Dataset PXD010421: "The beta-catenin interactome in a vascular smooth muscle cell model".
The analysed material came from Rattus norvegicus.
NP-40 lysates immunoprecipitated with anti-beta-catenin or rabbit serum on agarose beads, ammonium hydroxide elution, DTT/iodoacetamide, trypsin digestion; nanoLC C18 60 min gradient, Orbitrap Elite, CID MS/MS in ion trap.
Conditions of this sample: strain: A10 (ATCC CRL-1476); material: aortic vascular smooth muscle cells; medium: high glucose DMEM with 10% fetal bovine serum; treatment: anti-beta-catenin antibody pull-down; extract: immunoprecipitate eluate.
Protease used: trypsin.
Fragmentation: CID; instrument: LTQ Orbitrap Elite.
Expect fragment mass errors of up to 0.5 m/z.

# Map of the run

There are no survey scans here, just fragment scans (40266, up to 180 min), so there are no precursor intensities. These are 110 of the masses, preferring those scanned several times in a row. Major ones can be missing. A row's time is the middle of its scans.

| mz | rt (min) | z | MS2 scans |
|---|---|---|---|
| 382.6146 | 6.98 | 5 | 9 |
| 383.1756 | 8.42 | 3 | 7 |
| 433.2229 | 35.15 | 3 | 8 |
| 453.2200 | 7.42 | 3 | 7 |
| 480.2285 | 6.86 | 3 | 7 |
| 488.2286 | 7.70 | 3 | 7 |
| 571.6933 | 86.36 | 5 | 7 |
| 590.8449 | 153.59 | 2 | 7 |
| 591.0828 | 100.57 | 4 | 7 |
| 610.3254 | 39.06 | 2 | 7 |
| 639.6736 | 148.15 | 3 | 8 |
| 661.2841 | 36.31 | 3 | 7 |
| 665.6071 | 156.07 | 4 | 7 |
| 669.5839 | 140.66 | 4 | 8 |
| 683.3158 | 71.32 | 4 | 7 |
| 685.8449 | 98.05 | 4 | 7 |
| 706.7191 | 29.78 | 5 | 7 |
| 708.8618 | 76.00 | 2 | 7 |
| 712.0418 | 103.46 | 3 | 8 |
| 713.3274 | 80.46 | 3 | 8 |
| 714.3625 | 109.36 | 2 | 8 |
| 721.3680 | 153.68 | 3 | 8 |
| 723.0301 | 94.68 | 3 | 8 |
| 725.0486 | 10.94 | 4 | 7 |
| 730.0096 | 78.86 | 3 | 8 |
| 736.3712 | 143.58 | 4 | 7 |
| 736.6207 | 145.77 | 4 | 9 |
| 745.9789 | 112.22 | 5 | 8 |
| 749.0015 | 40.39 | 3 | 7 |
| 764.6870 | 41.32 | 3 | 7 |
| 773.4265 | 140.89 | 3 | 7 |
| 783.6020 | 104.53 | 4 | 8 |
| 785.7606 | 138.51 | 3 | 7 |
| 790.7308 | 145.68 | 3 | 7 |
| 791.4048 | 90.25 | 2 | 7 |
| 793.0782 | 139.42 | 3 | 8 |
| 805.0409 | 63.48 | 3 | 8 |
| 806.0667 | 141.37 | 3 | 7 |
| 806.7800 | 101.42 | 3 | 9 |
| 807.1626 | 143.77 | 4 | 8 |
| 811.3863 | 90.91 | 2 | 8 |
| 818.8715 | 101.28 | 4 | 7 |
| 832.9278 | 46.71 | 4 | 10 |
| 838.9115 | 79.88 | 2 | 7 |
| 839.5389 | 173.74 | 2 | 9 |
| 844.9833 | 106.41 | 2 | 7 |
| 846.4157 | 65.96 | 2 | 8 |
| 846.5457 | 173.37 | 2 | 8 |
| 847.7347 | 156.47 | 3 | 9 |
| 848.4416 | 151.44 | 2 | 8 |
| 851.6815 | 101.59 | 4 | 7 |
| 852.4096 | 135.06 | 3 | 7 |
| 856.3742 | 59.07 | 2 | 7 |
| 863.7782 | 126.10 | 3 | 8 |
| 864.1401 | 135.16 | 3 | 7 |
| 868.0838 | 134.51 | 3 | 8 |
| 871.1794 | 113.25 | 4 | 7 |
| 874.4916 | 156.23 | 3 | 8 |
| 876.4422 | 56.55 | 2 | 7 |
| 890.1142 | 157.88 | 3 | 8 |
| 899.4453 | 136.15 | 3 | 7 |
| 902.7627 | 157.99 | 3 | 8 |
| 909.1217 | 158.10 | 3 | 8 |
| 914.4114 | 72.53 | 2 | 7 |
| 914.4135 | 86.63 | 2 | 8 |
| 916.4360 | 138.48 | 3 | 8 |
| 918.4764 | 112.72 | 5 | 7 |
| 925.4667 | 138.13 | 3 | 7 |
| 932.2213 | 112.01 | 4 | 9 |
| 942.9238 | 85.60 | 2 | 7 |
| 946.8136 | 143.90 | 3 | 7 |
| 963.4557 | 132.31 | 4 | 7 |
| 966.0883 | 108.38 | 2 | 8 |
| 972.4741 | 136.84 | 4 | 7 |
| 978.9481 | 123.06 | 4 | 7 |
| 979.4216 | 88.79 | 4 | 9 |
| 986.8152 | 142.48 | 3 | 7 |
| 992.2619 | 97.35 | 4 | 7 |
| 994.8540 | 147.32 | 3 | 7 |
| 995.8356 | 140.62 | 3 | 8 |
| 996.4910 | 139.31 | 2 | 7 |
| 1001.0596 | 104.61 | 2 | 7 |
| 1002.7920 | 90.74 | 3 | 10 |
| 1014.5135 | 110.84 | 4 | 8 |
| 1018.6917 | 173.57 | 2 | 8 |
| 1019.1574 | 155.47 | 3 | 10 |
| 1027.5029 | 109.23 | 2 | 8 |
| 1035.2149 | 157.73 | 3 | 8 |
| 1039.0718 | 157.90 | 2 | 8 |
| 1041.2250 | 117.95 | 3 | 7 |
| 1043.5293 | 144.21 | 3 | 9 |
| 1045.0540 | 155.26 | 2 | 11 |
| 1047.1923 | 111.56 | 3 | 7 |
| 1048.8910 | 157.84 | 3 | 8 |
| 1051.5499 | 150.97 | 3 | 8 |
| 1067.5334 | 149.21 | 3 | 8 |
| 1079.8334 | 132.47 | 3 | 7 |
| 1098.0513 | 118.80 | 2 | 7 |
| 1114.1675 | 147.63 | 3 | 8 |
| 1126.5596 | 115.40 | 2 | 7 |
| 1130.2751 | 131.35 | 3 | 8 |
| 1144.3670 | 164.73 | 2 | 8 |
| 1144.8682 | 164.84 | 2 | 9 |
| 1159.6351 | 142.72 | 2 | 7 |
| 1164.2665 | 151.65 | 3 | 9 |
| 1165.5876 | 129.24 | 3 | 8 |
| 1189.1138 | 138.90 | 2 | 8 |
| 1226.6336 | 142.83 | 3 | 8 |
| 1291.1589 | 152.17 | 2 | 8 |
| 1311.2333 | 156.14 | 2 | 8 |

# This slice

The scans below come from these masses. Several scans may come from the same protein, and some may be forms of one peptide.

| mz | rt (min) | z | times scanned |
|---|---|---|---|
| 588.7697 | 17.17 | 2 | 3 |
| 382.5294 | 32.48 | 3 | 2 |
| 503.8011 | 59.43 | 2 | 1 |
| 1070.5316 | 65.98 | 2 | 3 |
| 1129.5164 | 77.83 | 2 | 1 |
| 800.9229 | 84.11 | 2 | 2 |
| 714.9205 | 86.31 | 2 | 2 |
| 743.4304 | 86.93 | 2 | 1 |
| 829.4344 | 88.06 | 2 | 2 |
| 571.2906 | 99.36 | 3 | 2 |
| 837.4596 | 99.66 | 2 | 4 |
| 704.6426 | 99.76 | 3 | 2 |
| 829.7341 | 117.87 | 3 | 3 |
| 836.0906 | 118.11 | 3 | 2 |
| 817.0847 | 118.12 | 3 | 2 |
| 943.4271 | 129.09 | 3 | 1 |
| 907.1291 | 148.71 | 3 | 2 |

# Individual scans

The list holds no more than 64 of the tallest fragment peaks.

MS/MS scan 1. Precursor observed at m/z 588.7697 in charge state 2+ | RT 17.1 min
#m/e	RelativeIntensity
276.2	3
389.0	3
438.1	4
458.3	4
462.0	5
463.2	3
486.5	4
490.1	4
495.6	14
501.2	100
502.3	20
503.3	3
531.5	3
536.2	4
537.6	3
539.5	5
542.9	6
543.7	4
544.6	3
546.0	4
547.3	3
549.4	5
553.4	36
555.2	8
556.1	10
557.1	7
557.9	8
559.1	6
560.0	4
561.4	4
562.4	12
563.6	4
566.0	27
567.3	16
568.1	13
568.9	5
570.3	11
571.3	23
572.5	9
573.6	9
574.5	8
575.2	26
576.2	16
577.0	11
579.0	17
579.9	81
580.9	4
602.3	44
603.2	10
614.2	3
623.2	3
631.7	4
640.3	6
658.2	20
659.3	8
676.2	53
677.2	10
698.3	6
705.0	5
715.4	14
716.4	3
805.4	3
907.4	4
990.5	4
Rank 1: GEDC[Carbamidomethyl]LTPQTR, probability 0.99
Source protein: DnaJ homolog subfamily C member 10 (Dnajc10, Q498R3)
Labelled peaks: y2 +TR = 276.2 | y4 +PQ = 501.2 | y5 +T = 602.3 | y6 +L = 715.4 | y8 +DC[Carbamidomethyl] = 990.5 | y8^2+ = 495.6 | b5 = 575.2 | b6 +T = 676.2 | y6-17 = 698.3 | b6-18 = 658.2 | precursor-18^2+ = 579.9 | y4 13C = 502.3 | y5 13C = 603.2 | b6-18 13C = 659.3 | b6 13C = 677.2 | y6 13C = 716.4

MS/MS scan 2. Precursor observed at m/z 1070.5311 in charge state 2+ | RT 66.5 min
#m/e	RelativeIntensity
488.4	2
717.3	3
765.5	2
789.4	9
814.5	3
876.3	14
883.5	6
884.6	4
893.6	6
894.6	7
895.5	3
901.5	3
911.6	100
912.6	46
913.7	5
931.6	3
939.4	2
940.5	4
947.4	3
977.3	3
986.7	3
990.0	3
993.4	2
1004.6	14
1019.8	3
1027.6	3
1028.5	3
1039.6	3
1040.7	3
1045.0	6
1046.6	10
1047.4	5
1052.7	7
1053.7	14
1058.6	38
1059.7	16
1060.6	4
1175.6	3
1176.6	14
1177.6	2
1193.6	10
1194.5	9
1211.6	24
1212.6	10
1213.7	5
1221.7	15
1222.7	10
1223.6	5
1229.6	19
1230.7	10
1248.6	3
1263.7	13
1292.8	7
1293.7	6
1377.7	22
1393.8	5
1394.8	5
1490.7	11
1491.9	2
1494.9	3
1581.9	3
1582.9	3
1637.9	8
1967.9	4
Rank 1: SLDATASTTAYFPPGATLNNK, probability 0.99
Source protein: DnaJ homolog subfamily C member 10 (Dnajc10, Q498R3)
Labelled peaks: y7 = 717.3 | y8 +P = 814.5 | y9 +P = 911.6 | y10 +F = 1058.6 | y11 +Y = 1221.7 | y12 +A = 1292.8 | y13 +T = 1393.8 | y14 +T = 1494.9 | y15 +S = 1581.9 | b12 = 1229.6 | y9-18 = 893.6 | y9-17 = 894.6 | b10-18 = 901.5 | b12-18 = 1211.6 | y9-17 13C = 895.5 | y9 13C = 912.6 | y10 13C = 1059.7 | b12-18 13C = 1212.6 | y11 13C = 1222.7 | b12 13C = 1230.7 | y12 13C = 1293.7 | y13 13C = 1394.8 | y15 13C = 1582.9

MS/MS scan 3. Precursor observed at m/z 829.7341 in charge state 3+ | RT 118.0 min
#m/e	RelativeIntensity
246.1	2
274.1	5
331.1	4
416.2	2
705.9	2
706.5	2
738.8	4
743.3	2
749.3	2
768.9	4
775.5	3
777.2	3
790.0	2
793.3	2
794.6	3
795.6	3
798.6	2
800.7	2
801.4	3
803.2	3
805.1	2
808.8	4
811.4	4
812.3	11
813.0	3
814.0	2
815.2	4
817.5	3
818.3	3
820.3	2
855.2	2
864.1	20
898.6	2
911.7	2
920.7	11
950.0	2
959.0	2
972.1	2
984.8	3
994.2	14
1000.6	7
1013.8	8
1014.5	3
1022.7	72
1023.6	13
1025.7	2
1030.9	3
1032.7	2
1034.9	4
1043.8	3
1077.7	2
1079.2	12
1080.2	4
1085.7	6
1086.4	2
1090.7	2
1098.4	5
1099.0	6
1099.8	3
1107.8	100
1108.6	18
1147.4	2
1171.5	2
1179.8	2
Rank 1: SWGLGFLPQASIDLTPQTFNEK and a calcium ion in place of two protons (+37.947 Da), position not fixed by the fragments, probability 0.40
Source protein: DnaJ homolog subfamily C member 10 (Dnajc10, Q498R3), if the peptide is right
Labelled peaks: y15^2+ = 864.1 | y16^2+ +L = 920.7 | y17^2+ +F = 994.2 | y18^2+ +G = 1022.7 | y19^2+ +L = 1079.2 | y20^2+ +G = 1107.8 | b2 +SW = 274.1 | b3 +G = 331.1 | a2 = 246.1 | y18-18^2+ or y18-17^2+ = 1013.8

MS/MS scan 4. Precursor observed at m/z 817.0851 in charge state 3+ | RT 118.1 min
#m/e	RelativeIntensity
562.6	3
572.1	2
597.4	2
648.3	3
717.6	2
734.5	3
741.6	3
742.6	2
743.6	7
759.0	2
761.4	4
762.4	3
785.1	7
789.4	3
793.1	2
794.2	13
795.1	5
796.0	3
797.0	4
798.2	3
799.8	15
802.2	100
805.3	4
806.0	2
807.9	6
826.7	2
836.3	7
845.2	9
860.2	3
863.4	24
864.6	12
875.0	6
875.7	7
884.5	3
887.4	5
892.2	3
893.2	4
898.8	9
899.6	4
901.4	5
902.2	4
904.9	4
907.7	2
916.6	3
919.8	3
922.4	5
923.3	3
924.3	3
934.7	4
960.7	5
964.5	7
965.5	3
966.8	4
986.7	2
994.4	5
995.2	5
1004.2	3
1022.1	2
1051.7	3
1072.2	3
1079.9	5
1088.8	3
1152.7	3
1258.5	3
Rank 1: SWGLGFLPQASIDLTPQTFNEK, probability 0.90
Source protein: DnaJ homolog subfamily C member 10 (Dnajc10, Q498R3)
Labelled peaks: y7 = 863.4 | y8 +T = 964.5 | y15^2+ = 845.2 | b6 = 648.3 | b7 +L = 761.4 | b15^2+ = 794.2 | b7 13C = 762.4 | y8 13C = 965.5

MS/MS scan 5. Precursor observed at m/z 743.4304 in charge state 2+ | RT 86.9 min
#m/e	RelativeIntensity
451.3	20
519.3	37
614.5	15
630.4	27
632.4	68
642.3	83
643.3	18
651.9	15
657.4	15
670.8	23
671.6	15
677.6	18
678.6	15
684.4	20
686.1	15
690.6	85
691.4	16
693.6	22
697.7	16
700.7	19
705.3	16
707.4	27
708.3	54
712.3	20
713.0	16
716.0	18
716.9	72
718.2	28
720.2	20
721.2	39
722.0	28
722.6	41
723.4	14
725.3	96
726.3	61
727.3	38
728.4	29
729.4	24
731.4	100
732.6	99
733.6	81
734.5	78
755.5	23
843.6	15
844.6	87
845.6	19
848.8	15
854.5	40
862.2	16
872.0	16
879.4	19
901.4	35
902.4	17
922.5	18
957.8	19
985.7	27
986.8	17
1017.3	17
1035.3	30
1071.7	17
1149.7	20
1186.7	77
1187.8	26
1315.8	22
Rank 1: [Carbamidomethyl]-LEDNLLVLTVATK, probability 0.75; or LE[Carbamidomethyl]DNLLVLTVATK, probability 0.05
These differ only in where the modification sits.
Source protein: Procollagen-lysine,2-oxoglutarate 5-dioxygenase 1 (Plod1, Q63321)
Labelled peaks, assuming the first: y5 = 519.3 | y6 +L = 632.4 | y7 +V = 731.4 | y8 +L = 844.6 | y10 +NL = 1071.7 | y11 +D = 1186.7 | y12 +E = 1315.8 | b5 = 642.3 | b6 +L = 755.5 | b7 +V = 854.5 | b5 13C = 643.3 | y8 13C = 845.6 | y11 13C = 1187.8

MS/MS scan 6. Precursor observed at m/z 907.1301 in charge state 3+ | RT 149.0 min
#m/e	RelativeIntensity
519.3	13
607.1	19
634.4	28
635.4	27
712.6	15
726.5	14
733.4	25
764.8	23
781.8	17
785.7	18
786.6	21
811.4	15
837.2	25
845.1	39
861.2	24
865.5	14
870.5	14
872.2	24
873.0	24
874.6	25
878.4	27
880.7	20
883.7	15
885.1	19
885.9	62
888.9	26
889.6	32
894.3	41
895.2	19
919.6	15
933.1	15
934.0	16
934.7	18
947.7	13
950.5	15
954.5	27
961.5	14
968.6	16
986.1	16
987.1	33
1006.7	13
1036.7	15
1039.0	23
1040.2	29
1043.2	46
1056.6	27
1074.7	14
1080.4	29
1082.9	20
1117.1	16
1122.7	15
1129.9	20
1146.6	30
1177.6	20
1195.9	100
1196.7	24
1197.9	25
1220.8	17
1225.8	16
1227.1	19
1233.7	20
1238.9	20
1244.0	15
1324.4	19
Rank 1: not identified

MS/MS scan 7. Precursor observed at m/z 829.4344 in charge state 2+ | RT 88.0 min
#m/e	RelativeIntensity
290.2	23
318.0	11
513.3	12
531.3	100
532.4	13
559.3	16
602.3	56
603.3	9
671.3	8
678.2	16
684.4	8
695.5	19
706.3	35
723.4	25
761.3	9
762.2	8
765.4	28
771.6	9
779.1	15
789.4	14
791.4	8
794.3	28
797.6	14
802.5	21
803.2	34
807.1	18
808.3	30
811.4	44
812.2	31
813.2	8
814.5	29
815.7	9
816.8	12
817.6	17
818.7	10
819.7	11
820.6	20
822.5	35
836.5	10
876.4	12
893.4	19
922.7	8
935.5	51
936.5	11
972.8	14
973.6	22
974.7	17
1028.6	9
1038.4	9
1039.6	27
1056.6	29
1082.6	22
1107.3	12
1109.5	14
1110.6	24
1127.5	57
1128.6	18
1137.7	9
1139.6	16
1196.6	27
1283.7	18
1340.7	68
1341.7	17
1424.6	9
Rank 1: [Carbamidomethyl]-FLGSGGFIGYAPSLSK, probability 0.60
Source protein: Procollagen-lysine,2-oxoglutarate 5-dioxygenase 1 (Plod1, Q63321), if the peptide is right
Labelled peaks: y5 = 531.3 | y6 +A = 602.3 | y7 +Y = 765.4 | y8 +G = 822.5 | y9 +I = 935.5 | y10 +F = 1082.6 | y11 +G = 1139.6 | y12 +G = 1196.6 | y13 +S = 1283.7 | y14 +G = 1340.7 | b2 +[Carbamidomethyl]-FL = 318.0 | b7 = 723.4 | b8 +I = 836.5 | b9 +G = 893.4 | b10 +Y = 1056.6 | b11 +A = 1127.5 | b14 +PSL = 1424.6 | y5-18 = 513.3 | b10-18 = 1038.4 | b11-18 = 1109.5 | a2 = 290.2 | precursor-18^2+ = 820.6 | y5 13C = 532.4 | y6 13C = 603.3 | y9 13C = 936.5 | b11 13C = 1128.6 | y14 13C = 1341.7

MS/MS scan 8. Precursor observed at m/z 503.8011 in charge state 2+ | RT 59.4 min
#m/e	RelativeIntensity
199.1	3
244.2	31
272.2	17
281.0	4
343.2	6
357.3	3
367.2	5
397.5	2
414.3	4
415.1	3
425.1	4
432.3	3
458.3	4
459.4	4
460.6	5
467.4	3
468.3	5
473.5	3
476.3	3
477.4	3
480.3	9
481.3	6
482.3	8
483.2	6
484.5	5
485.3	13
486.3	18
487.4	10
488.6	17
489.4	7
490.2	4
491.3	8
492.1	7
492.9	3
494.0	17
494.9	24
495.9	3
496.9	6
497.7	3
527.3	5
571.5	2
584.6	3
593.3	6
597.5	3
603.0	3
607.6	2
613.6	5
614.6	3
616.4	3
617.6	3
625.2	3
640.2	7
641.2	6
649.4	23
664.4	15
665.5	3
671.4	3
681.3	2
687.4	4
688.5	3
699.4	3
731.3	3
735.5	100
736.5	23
Rank 1: [Carbamidomethyl]-TIAALIYGK, probability 0.80
Source protein: DnaJ homolog subfamily C member 10 (Dnajc10, Q498R3), if the peptide is right
Labelled peaks: y3 +YGK = 367.2 | y4 +I = 480.3 | y5 +L = 593.3 | y6 +A = 664.4 | y7 +A = 735.5 | b2 +[Carbamidomethyl]-TI = 272.2 | b3 +A = 343.2 | b4 +A = 414.3 | b5 +L = 527.3 | a2 = 244.2 | precursor-18^2+ = 494.9 | y6 13C = 665.5 | y7 13C = 736.5

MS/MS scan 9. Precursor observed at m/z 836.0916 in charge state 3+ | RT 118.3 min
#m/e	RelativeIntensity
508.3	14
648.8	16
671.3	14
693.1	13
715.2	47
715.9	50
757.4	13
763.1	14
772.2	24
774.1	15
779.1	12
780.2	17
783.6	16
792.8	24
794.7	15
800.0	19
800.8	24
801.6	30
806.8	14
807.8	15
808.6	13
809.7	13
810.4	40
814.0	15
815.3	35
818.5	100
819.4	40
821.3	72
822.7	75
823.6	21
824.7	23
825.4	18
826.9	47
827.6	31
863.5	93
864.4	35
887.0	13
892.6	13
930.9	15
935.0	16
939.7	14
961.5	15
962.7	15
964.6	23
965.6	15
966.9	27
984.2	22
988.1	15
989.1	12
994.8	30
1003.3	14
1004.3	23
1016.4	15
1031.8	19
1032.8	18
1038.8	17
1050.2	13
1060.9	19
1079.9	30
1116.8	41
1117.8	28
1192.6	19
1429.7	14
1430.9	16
Rank 1: not identified

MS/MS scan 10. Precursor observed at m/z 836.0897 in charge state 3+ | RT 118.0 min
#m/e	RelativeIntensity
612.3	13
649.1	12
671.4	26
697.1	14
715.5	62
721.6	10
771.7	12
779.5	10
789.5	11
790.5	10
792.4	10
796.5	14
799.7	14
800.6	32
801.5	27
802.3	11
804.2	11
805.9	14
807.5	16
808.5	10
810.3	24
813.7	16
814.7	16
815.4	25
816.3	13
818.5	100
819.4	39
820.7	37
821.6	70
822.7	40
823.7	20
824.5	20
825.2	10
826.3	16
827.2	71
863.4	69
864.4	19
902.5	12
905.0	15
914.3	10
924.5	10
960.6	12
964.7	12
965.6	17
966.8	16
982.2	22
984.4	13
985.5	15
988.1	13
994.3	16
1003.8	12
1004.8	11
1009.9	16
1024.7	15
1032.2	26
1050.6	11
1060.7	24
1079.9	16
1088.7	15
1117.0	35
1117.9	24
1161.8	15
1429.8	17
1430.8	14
Rank 1: no confident match

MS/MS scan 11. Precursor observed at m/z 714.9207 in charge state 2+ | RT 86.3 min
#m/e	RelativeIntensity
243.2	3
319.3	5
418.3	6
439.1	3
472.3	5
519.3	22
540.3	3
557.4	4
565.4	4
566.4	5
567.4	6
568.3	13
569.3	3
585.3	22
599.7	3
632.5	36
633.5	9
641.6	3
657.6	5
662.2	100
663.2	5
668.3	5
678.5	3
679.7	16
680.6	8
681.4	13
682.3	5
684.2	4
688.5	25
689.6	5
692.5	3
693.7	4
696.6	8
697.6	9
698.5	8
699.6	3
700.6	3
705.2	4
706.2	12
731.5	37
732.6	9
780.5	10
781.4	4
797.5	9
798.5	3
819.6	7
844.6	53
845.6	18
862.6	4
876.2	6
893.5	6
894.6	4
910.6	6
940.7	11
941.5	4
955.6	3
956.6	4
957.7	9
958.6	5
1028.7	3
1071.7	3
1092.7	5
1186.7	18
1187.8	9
Rank 1: LEDNLLVLTVATK, probability 0.99
Source protein: Procollagen-lysine,2-oxoglutarate 5-dioxygenase 1 (Plod1, Q63321)
Labelled peaks: y3 +ATK = 319.3 | y4 +V = 418.3 | y5 +T = 519.3 | y6 +L = 632.5 | y7 +V = 731.5 | y8 +L = 844.6 | y9 +L = 957.7 | y10 +N = 1071.7 | y11 +D = 1186.7 | b2 +LE = 243.2 | b4 +DN = 472.3 | b5 +L = 585.3 | b6 +L = 698.5 | b7 +V = 797.5 | b8 +L = 910.6 | y9-17 = 940.7 | b5-18 = 567.4 | b5-17 = 568.3 | b6-17 = 681.4 | b7-17 = 780.5 | b8-17 = 893.5 | b10-18 = 1092.7 | a5 = 557.4 | precursor-18^2+ = 706.2 | b5-17 13C = 569.3 | y6 13C = 633.5 | b6-17 13C = 682.3 | b6 13C = 699.6 | y7 13C = 732.6 | b7-17 13C = 781.4 | b7 13C = 798.5 | y8 13C = 845.6 | b8-17 13C = 894.6 | y9 13C = 958.6 | y11 13C = 1187.8

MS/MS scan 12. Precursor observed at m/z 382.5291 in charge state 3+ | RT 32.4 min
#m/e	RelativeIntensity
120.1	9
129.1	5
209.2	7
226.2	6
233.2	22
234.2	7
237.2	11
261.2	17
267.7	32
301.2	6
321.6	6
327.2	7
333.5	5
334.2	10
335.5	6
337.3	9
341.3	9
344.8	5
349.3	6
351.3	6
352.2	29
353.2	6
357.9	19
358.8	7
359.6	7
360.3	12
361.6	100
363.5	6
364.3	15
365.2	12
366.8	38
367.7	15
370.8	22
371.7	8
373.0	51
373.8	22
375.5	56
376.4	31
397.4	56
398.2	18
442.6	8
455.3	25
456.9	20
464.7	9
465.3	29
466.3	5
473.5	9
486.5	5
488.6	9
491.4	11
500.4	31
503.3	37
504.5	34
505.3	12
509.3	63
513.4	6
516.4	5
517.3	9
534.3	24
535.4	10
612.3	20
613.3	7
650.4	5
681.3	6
Rank 1: HVDLFHYSK, probability 0.99
Source protein: Procollagen-lysine,2-oxoglutarate 5-dioxygenase 1 (Plod1, Q63321)
Labelled peaks: y4 = 534.3 | y4^2+ = 267.7 | y5 +F = 681.3 | y5^2+ = 341.3 | y6^2+ +L = 398.2 | y7^2+ +D = 455.3 | y8^2+ +V = 504.5 | b2 +HV = 237.2 | b3 +D = 352.2 | b4 +L = 465.3 | b4^2+ = 233.2 | b5 +F = 612.3 | b6^2+ +H = 375.5 | b7^2+ +Y = 456.9 | b8^2+ +S = 500.4 | y1-18 = 129.1 | b8-18^2+ = 491.4 | a2 = 209.2 | b3-18 or b8^3+ = 334.2 | imm F = 120.1 | b3 13C = 353.2 | b4 13C = 466.3 | y4 13C = 535.4 | b5 13C = 613.3

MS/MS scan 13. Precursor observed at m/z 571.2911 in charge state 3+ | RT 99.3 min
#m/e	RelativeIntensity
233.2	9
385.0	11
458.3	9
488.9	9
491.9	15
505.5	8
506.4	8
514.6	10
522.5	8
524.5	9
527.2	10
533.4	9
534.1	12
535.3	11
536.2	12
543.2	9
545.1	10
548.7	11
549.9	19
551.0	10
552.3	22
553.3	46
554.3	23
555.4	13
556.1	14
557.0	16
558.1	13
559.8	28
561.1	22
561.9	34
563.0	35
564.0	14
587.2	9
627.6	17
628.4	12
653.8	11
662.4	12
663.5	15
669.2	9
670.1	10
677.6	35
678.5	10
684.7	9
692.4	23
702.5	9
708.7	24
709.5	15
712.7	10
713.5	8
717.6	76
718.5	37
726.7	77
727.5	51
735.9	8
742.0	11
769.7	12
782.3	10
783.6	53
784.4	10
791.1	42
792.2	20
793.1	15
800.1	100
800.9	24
Rank 1: IFQNLDGALDEVVLK, carrying a calcium ion in place of two protons (+37.947 Da) at an undetermined site, probability 0.90
Source protein: Procollagen-lysine,2-oxoglutarate 5-dioxygenase 1 (Plod1, Q63321)
Labelled peaks: y4 = 458.3 | y5 +E = 587.2 | y6 +D = 702.5 | y12^2+ = 662.4 | y14^2+ +FQ = 800.1 | b9^2+ = 505.5 | b12^2+ +DEV = 677.6 | b14^2+ +VL = 783.6 | a2 = 233.2 | y13^2+ or b13^2+ = 726.7

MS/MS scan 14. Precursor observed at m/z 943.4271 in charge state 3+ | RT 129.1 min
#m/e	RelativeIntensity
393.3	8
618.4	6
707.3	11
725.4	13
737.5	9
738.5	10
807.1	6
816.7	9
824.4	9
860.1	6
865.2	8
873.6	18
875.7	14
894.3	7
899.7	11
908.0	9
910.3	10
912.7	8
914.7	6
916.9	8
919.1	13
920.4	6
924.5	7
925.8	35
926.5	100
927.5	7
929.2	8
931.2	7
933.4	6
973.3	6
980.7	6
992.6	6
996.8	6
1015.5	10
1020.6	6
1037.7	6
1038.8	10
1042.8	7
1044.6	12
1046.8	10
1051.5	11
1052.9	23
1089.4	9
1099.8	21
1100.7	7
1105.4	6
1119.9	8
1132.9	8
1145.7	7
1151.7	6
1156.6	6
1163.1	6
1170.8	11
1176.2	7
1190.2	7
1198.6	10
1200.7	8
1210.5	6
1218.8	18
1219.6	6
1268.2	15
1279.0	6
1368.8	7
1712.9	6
Rank 1: [Carbamidomethyl]-FDC[Carbamidomethyl]SSAPGIC[Carbamidomethyl]SDLYVFQSC[Carbamidomethyl]LAVFK, probability 0.30
Source protein: DnaJ homolog subfamily C member 10 (Dnajc10, Q498R3), if the peptide is right
Labelled peaks: y3 +VFK = 393.3 | y6 +C[Carbamidomethyl]LA = 737.5 | y7 +S = 824.4 | y9 +FQ = 1099.8 | y10 +V = 1198.6 | y15^2+ = 919.1 | y18^2+ +PGI = 1052.9 | b6 = 725.4 | b9 +PGI = 992.6 | b18^2+ = 1046.8 | b21^2+ +C[Carbamidomethyl]LA = 1218.8 | b22^2+ +V = 1268.2 | y15-18^2+ = 910.3 | b6-18 = 707.3 | b18-18^2+ = 1037.7 | y9 13C = 1100.7

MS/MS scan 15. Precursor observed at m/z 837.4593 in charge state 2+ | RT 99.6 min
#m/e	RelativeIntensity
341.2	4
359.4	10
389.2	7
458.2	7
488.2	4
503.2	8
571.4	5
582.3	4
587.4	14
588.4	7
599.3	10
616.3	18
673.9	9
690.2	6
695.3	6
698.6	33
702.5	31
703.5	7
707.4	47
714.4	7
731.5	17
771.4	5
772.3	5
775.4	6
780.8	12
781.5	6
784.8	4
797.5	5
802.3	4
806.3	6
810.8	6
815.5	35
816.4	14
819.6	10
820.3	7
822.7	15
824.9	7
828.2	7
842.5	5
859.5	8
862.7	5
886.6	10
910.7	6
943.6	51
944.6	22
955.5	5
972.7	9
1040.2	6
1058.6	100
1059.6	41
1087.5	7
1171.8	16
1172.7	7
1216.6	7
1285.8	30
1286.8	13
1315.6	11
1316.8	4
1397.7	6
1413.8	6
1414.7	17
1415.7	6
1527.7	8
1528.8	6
Relative to scan 13, the neutral mass is about 37.95 Da lighter. Shared peaks include scan 13's y4, y5 and y6. Shifted by that mass, divided by the ion's charge: that scan's y14^2+ to 780.8.
Rank 1: IFQNLDGALDEVVLK, probability 0.99
Source protein: Procollagen-lysine,2-oxoglutarate 5-dioxygenase 1 (Plod1, Q63321)
Labelled peaks: y3 +VLK = 359.4 | y4 +V = 458.2 | y5 +E = 587.4 | y6 +D = 702.5 | y7 +L = 815.5 | y8 +A = 886.6 | y9 +G = 943.6 | y10 +D = 1058.6 | y11 +L = 1171.8 | y12 +N = 1285.8 | y13 +Q = 1413.8 | y13^2+ = 707.4 | y14^2+ +F = 780.8 | b3 +IFQ = 389.2 | b4 +N = 503.2 | b5 +L = 616.3 | b6 +D = 731.5 | b8 +GA = 859.5 | b9 +L = 972.7 | b10 +D = 1087.5 | b11 +E = 1216.6 | b12 +V = 1315.6 | b13 +V = 1414.7 | b14 +L = 1527.7 | y3-18 = 341.2 | y7-18 = 797.5 | y13-18^2+ = 698.6 | b5-17 = 599.3 | b6-17 = 714.4 | b7-17 = 771.4 | b8-17 = 842.5 | b9-17 = 955.5 | b13-17 = 1397.7 | y7 13C = 816.4 | y9 13C = 944.6 | y10 13C = 1059.6 | y11 13C = 1172.7 | y12 13C = 1286.8 | b12 13C = 1316.8 | b13 13C = 1415.7 | b14 13C = 1528.8

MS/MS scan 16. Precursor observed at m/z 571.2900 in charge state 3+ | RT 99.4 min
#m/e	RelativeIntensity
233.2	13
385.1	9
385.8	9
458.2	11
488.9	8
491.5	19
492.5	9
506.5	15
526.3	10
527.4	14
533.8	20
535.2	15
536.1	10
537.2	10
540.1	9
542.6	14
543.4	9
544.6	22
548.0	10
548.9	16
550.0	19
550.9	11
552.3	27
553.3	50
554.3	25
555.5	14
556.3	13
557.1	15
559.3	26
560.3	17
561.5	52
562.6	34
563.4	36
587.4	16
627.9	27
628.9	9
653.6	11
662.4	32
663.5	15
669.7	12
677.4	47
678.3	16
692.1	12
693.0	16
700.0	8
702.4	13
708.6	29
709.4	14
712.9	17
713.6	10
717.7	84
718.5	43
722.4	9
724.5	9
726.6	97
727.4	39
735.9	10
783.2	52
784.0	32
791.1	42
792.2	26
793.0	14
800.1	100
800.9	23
The same precursor as scan 13 and at about the same time. Recurring here: that scan's b12^2+, b14^2+, y4, y5, y6, y12^2+ and y14^2+.
Rank 1: IFQNLDGALDEVVLK and a calcium ion in place of two protons (+37.947 Da), position not fixed by the fragments, probability 0.90
Source protein: Procollagen-lysine,2-oxoglutarate 5-dioxygenase 1 (Plod1, Q63321)
Labelled peaks: y4 = 458.2 | y5 +E = 587.4 | y6 +D = 702.4 | y10^2+ = 548.9 | y12^2+ +NL = 662.4 | y13^2+ +Q = 726.6 | y14^2+ +F = 800.1 | b10^2+ = 563.4 | b11^2+ +E = 627.9 | b12^2+ +V = 677.4 | b14^2+ +VL = 783.2 | a2 = 233.2

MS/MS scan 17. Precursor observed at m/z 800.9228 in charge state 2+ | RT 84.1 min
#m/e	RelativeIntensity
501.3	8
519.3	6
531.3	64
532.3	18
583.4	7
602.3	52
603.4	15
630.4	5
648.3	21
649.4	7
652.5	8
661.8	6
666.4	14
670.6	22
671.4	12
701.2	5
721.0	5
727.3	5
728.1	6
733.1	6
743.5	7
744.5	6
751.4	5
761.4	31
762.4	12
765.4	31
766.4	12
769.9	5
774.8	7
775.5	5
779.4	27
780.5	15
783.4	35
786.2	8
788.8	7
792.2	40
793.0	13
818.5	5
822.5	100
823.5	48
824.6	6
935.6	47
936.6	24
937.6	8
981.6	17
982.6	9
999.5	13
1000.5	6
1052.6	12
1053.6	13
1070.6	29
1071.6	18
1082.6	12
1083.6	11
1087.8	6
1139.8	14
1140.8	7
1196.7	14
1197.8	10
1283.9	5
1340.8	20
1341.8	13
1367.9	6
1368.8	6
Rank 1: FLGSGGFIGYAPSLSK, probability 0.99
Source protein: Procollagen-lysine,2-oxoglutarate 5-dioxygenase 1 (Plod1, Q63321)
Labelled peaks: y5 = 531.3 | y6 +A = 602.3 | y7 +Y = 765.4 | y8 +G = 822.5 | y9 +I = 935.6 | y10 +F = 1082.6 | y11 +G = 1139.8 | y12 +G = 1196.7 | y14 +GS = 1340.8 | b6 = 519.3 | b7 +F = 666.4 | b8 +I = 779.4 | b10 +GY = 999.5 | b11 +A = 1070.6 | b6-18 = 501.3 | b7-18 = 648.3 | b8-18 = 761.4 | b9-18 = 818.5 | b10-18 = 981.6 | b11-18 = 1052.6 | a8 = 751.4 | precursor-18^2+ = 792.2 | y5 13C = 532.3 | y6 13C = 603.4 | b7-18 13C = 649.4 | b8-18 13C = 762.4 | y7 13C = 766.4 | b8 13C = 780.5 | y8 13C = 823.5 | y9 13C = 936.6 | b10-18 13C = 982.6 | b10 13C = 1000.5 | b11 13C = 1071.6 | y11 13C = 1140.8 | y12 13C = 1197.8 | y14 13C = 1341.8

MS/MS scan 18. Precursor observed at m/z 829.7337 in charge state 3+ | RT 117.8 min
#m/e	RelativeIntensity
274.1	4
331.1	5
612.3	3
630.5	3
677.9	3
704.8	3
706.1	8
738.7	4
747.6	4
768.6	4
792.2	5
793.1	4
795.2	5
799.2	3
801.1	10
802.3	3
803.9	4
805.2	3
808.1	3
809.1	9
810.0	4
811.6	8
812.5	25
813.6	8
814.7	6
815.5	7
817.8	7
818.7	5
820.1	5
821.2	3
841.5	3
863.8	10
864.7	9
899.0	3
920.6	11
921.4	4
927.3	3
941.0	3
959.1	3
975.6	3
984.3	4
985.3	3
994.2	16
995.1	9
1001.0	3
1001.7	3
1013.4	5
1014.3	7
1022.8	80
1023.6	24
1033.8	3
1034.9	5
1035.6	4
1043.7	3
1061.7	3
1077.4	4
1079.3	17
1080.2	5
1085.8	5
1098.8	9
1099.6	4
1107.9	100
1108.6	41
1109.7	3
Rank 1: SWGLGFLPQASIDLTPQTFNEK and a calcium ion in place of two protons (+37.947 Da), position not fixed by the fragments, probability 0.40
Source protein: DnaJ homolog subfamily C member 10 (Dnajc10, Q498R3), if the peptide is right
Labelled peaks: y9 = 1077.4 | y14^2+ = 815.5 | y15^2+ +P = 863.8 | y16^2+ +L = 920.6 | y17^2+ +F = 994.2 | y18^2+ +G = 1022.8 | y19^2+ +L = 1079.3 | y20^2+ +G = 1107.9 | b2 +SW = 274.1 | b3 +G = 331.1 | b13^2+ = 706.1 | y20-18^2+ = 1098.8

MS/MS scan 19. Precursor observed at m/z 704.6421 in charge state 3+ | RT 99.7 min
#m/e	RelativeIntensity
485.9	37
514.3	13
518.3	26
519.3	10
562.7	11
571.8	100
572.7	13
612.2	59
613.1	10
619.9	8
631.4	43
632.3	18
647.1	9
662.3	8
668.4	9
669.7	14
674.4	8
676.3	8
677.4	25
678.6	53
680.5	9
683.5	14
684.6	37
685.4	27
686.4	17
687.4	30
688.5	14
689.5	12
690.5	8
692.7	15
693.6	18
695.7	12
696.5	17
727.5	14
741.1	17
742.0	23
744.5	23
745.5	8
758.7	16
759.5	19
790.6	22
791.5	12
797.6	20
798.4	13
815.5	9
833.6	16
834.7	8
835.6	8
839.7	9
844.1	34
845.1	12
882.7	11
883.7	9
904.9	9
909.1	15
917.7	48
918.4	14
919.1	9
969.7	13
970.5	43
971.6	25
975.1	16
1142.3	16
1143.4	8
Rank 1: unassigned

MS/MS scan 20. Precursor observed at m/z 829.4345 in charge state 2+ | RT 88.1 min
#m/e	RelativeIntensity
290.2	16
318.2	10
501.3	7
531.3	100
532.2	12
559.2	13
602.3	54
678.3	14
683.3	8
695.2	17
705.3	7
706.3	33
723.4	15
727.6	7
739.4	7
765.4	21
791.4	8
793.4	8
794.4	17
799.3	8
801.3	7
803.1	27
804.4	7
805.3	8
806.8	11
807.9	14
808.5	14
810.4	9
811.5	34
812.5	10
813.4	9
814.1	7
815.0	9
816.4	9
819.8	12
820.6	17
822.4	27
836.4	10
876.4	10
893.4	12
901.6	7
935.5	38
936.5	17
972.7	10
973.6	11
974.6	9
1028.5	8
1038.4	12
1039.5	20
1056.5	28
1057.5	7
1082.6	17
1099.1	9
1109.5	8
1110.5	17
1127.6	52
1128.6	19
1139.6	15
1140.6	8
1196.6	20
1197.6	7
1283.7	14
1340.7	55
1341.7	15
Compared with scan 17, the neutral mass is about 57.02 Da heavier. Shared peaks include scan 17's y6, y7, y8, y9, y10, y11, y12 and y14. Moved by the same mass: that scan's b7 to 723.4, b8 to 836.4, b10 to 1056.5, b11 to 1127.6.
Rank 1: [Carbamidomethyl]-FLGSGGFIGYAPSLSK, probability 0.60
Source protein: Procollagen-lysine,2-oxoglutarate 5-dioxygenase 1 (Plod1, Q63321), if the peptide is right
Labelled peaks: y5 = 531.3 | y6 +A = 602.3 | y7 +Y = 765.4 | y8 +G = 822.4 | y9 +I = 935.5 | y10 +F = 1082.6 | y11 +G = 1139.6 | y12 +G = 1196.6 | y13 +S = 1283.7 | y14 +G = 1340.7 | y15^2+ +L = 727.6 | b2 +[Carbamidomethyl]-FL = 318.2 | b7 = 723.4 | b8 +I = 836.4 | b9 +G = 893.4 | b10 +Y = 1056.5 | b11 +A = 1127.6 | y8-18 = 804.4 | y8-17 = 805.3 | b5-18 = 501.3 | b7-18 = 705.3 | b10-18 = 1038.4 | b11-18 = 1109.5 | a2 = 290.2 | a10 = 1028.5 | precursor-18^2+ = 820.6 | y5 13C = 532.2 | y9 13C = 936.5 | b10 13C = 1057.5 | b11 13C = 1128.6 | y11 13C = 1140.6 | y12 13C = 1197.6 | y14 13C = 1341.7

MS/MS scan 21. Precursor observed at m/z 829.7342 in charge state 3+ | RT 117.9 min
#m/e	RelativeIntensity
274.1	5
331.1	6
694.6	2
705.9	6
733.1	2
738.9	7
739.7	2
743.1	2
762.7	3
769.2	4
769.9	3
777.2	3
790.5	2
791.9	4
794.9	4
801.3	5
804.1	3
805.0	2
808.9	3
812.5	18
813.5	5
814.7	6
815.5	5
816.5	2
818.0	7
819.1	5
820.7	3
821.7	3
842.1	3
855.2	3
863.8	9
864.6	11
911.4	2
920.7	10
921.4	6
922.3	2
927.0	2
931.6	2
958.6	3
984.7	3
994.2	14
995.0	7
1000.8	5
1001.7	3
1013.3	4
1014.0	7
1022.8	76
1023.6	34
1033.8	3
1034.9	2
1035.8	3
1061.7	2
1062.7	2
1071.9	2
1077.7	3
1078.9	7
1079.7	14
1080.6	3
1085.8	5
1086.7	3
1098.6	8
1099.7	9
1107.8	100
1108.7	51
Rank 1: SWGLGFLPQASIDLTPQTFNEK with a calcium ion in place of two protons (+37.947 Da); the site is not settled, probability 0.35
Source protein: DnaJ homolog subfamily C member 10 (Dnajc10, Q498R3), if the peptide is right
Labelled peaks: y9 = 1077.7 | y15^2+ = 863.8 | y16^2+ +L = 920.7 | y17^2+ +F = 994.2 | y18^2+ +G = 1022.8 | y20^2+ +GL = 1107.8 | b2 +SW = 274.1 | b3 +G = 331.1

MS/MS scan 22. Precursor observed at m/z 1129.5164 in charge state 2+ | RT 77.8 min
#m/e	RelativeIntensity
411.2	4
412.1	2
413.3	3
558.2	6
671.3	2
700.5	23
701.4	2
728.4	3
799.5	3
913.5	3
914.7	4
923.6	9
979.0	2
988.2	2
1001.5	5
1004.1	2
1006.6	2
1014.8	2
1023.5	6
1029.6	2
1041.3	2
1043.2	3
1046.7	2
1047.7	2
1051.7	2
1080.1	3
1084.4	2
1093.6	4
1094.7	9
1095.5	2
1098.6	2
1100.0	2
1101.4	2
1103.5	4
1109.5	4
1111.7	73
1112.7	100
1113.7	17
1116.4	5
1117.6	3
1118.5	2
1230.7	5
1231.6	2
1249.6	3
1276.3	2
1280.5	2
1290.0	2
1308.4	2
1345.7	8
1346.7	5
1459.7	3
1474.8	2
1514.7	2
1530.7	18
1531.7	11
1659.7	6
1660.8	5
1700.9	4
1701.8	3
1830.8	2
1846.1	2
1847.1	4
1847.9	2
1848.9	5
Rank 1: LVAEWEGQDNDSDQLFYTK, probability 0.99
Source protein: Procollagen-lysine,2-oxoglutarate 5-dioxygenase 1 (Plod1, Q63321)
Labelled peaks: y3 +YTK = 411.2 | y4 +F = 558.2 | y5 +L = 671.3 | y6 +Q = 799.5 | y8 +SD = 1001.5 | y9 +D = 1116.4 | y10 +N = 1230.7 | y11 +D = 1345.7 | y13 +GQ = 1530.7 | y14 +E = 1659.7 | y15^2+ +W = 923.6 | y17^2+ +AE = 1023.5 | b4 = 413.3 | b6 +WE = 728.4 | b8 +GQ = 913.5 | b13 = 1459.7 | b15 +QL = 1700.9 | a6 = 700.5 | y9 13C = 1117.6 | y10 13C = 1231.6 | y11 13C = 1346.7 | y13 13C = 1531.7 | y14 13C = 1660.8 | b15 13C = 1701.8

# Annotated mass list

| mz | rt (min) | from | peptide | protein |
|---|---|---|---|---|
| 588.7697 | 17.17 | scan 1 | GEDC[Carbamidomethyl]LTPQTR | Dnajc10 |
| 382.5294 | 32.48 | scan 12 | HVDLFHYSK | Plod1 |
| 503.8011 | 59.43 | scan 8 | [Carbamidomethyl]-TIAALIYGK (uncertain) | Dnajc10, if the peptide is right |
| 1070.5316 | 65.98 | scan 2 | SLDATASTTAYFPPGATLNNK | Dnajc10 |
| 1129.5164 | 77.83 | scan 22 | LVAEWEGQDNDSDQLFYTK | Plod1 |
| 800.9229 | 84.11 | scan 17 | FLGSGGFIGYAPSLSK | Plod1 |
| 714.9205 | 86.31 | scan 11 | LEDNLLVLTVATK | Plod1 |
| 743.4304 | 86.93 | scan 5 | [Carbamidomethyl]-LEDNLLVLTVATK (site uncertain) | Plod1 |
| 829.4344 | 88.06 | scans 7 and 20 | [Carbamidomethyl]-FLGSGGFIGYAPSLSK (uncertain) | Plod1, if the peptide is right |
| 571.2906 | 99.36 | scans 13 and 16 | IFQNLDGALDEVVLK with a calcium ion in place of two protons (+37.947 Da) (unlocalised) | Plod1 |
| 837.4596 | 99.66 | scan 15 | IFQNLDGALDEVVLK | Plod1 |
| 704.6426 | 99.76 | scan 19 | unassigned | - |
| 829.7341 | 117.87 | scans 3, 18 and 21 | SWGLGFLPQASIDLTPQTFNEK + a calcium ion in place of two protons (+37.947 Da) (site open) (only a guess) | Dnajc10, if the peptide is right |
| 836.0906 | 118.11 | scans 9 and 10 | unassigned | - |
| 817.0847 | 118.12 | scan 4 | SWGLGFLPQASIDLTPQTFNEK | Dnajc10 |
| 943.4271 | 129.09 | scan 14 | [Carbamidomethyl]-FDC[Carbamidomethyl]SSAPGIC[Carbamidomethyl]SDLYVFQSC[Carbamidomethyl]LAVFK (only a guess) | Dnajc10, if the peptide is right |
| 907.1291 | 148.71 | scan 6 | unassigned | - |

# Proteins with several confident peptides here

- Scans 1, 2 and 4: 3 peptides of DnaJ homolog subfamily C member 10 (Dnajc10, Q498R3). These scans cover residues 267-276, 303-323 and 662-683 of its 793 residues. Scans 3, 8, 14, 18 and 21 may belong here too.
- Scans 5, 11, 12, 13, 15, 16, 17 and 22: 5 peptides of Procollagen-lysine,2-oxoglutarate 5-dioxygenase 1 (Plod1, Q63321). These scans cover residues 24-36, 152-186, 207-221 and 469-477 of its 728 residues. Scans 7 and 20 may belong here too.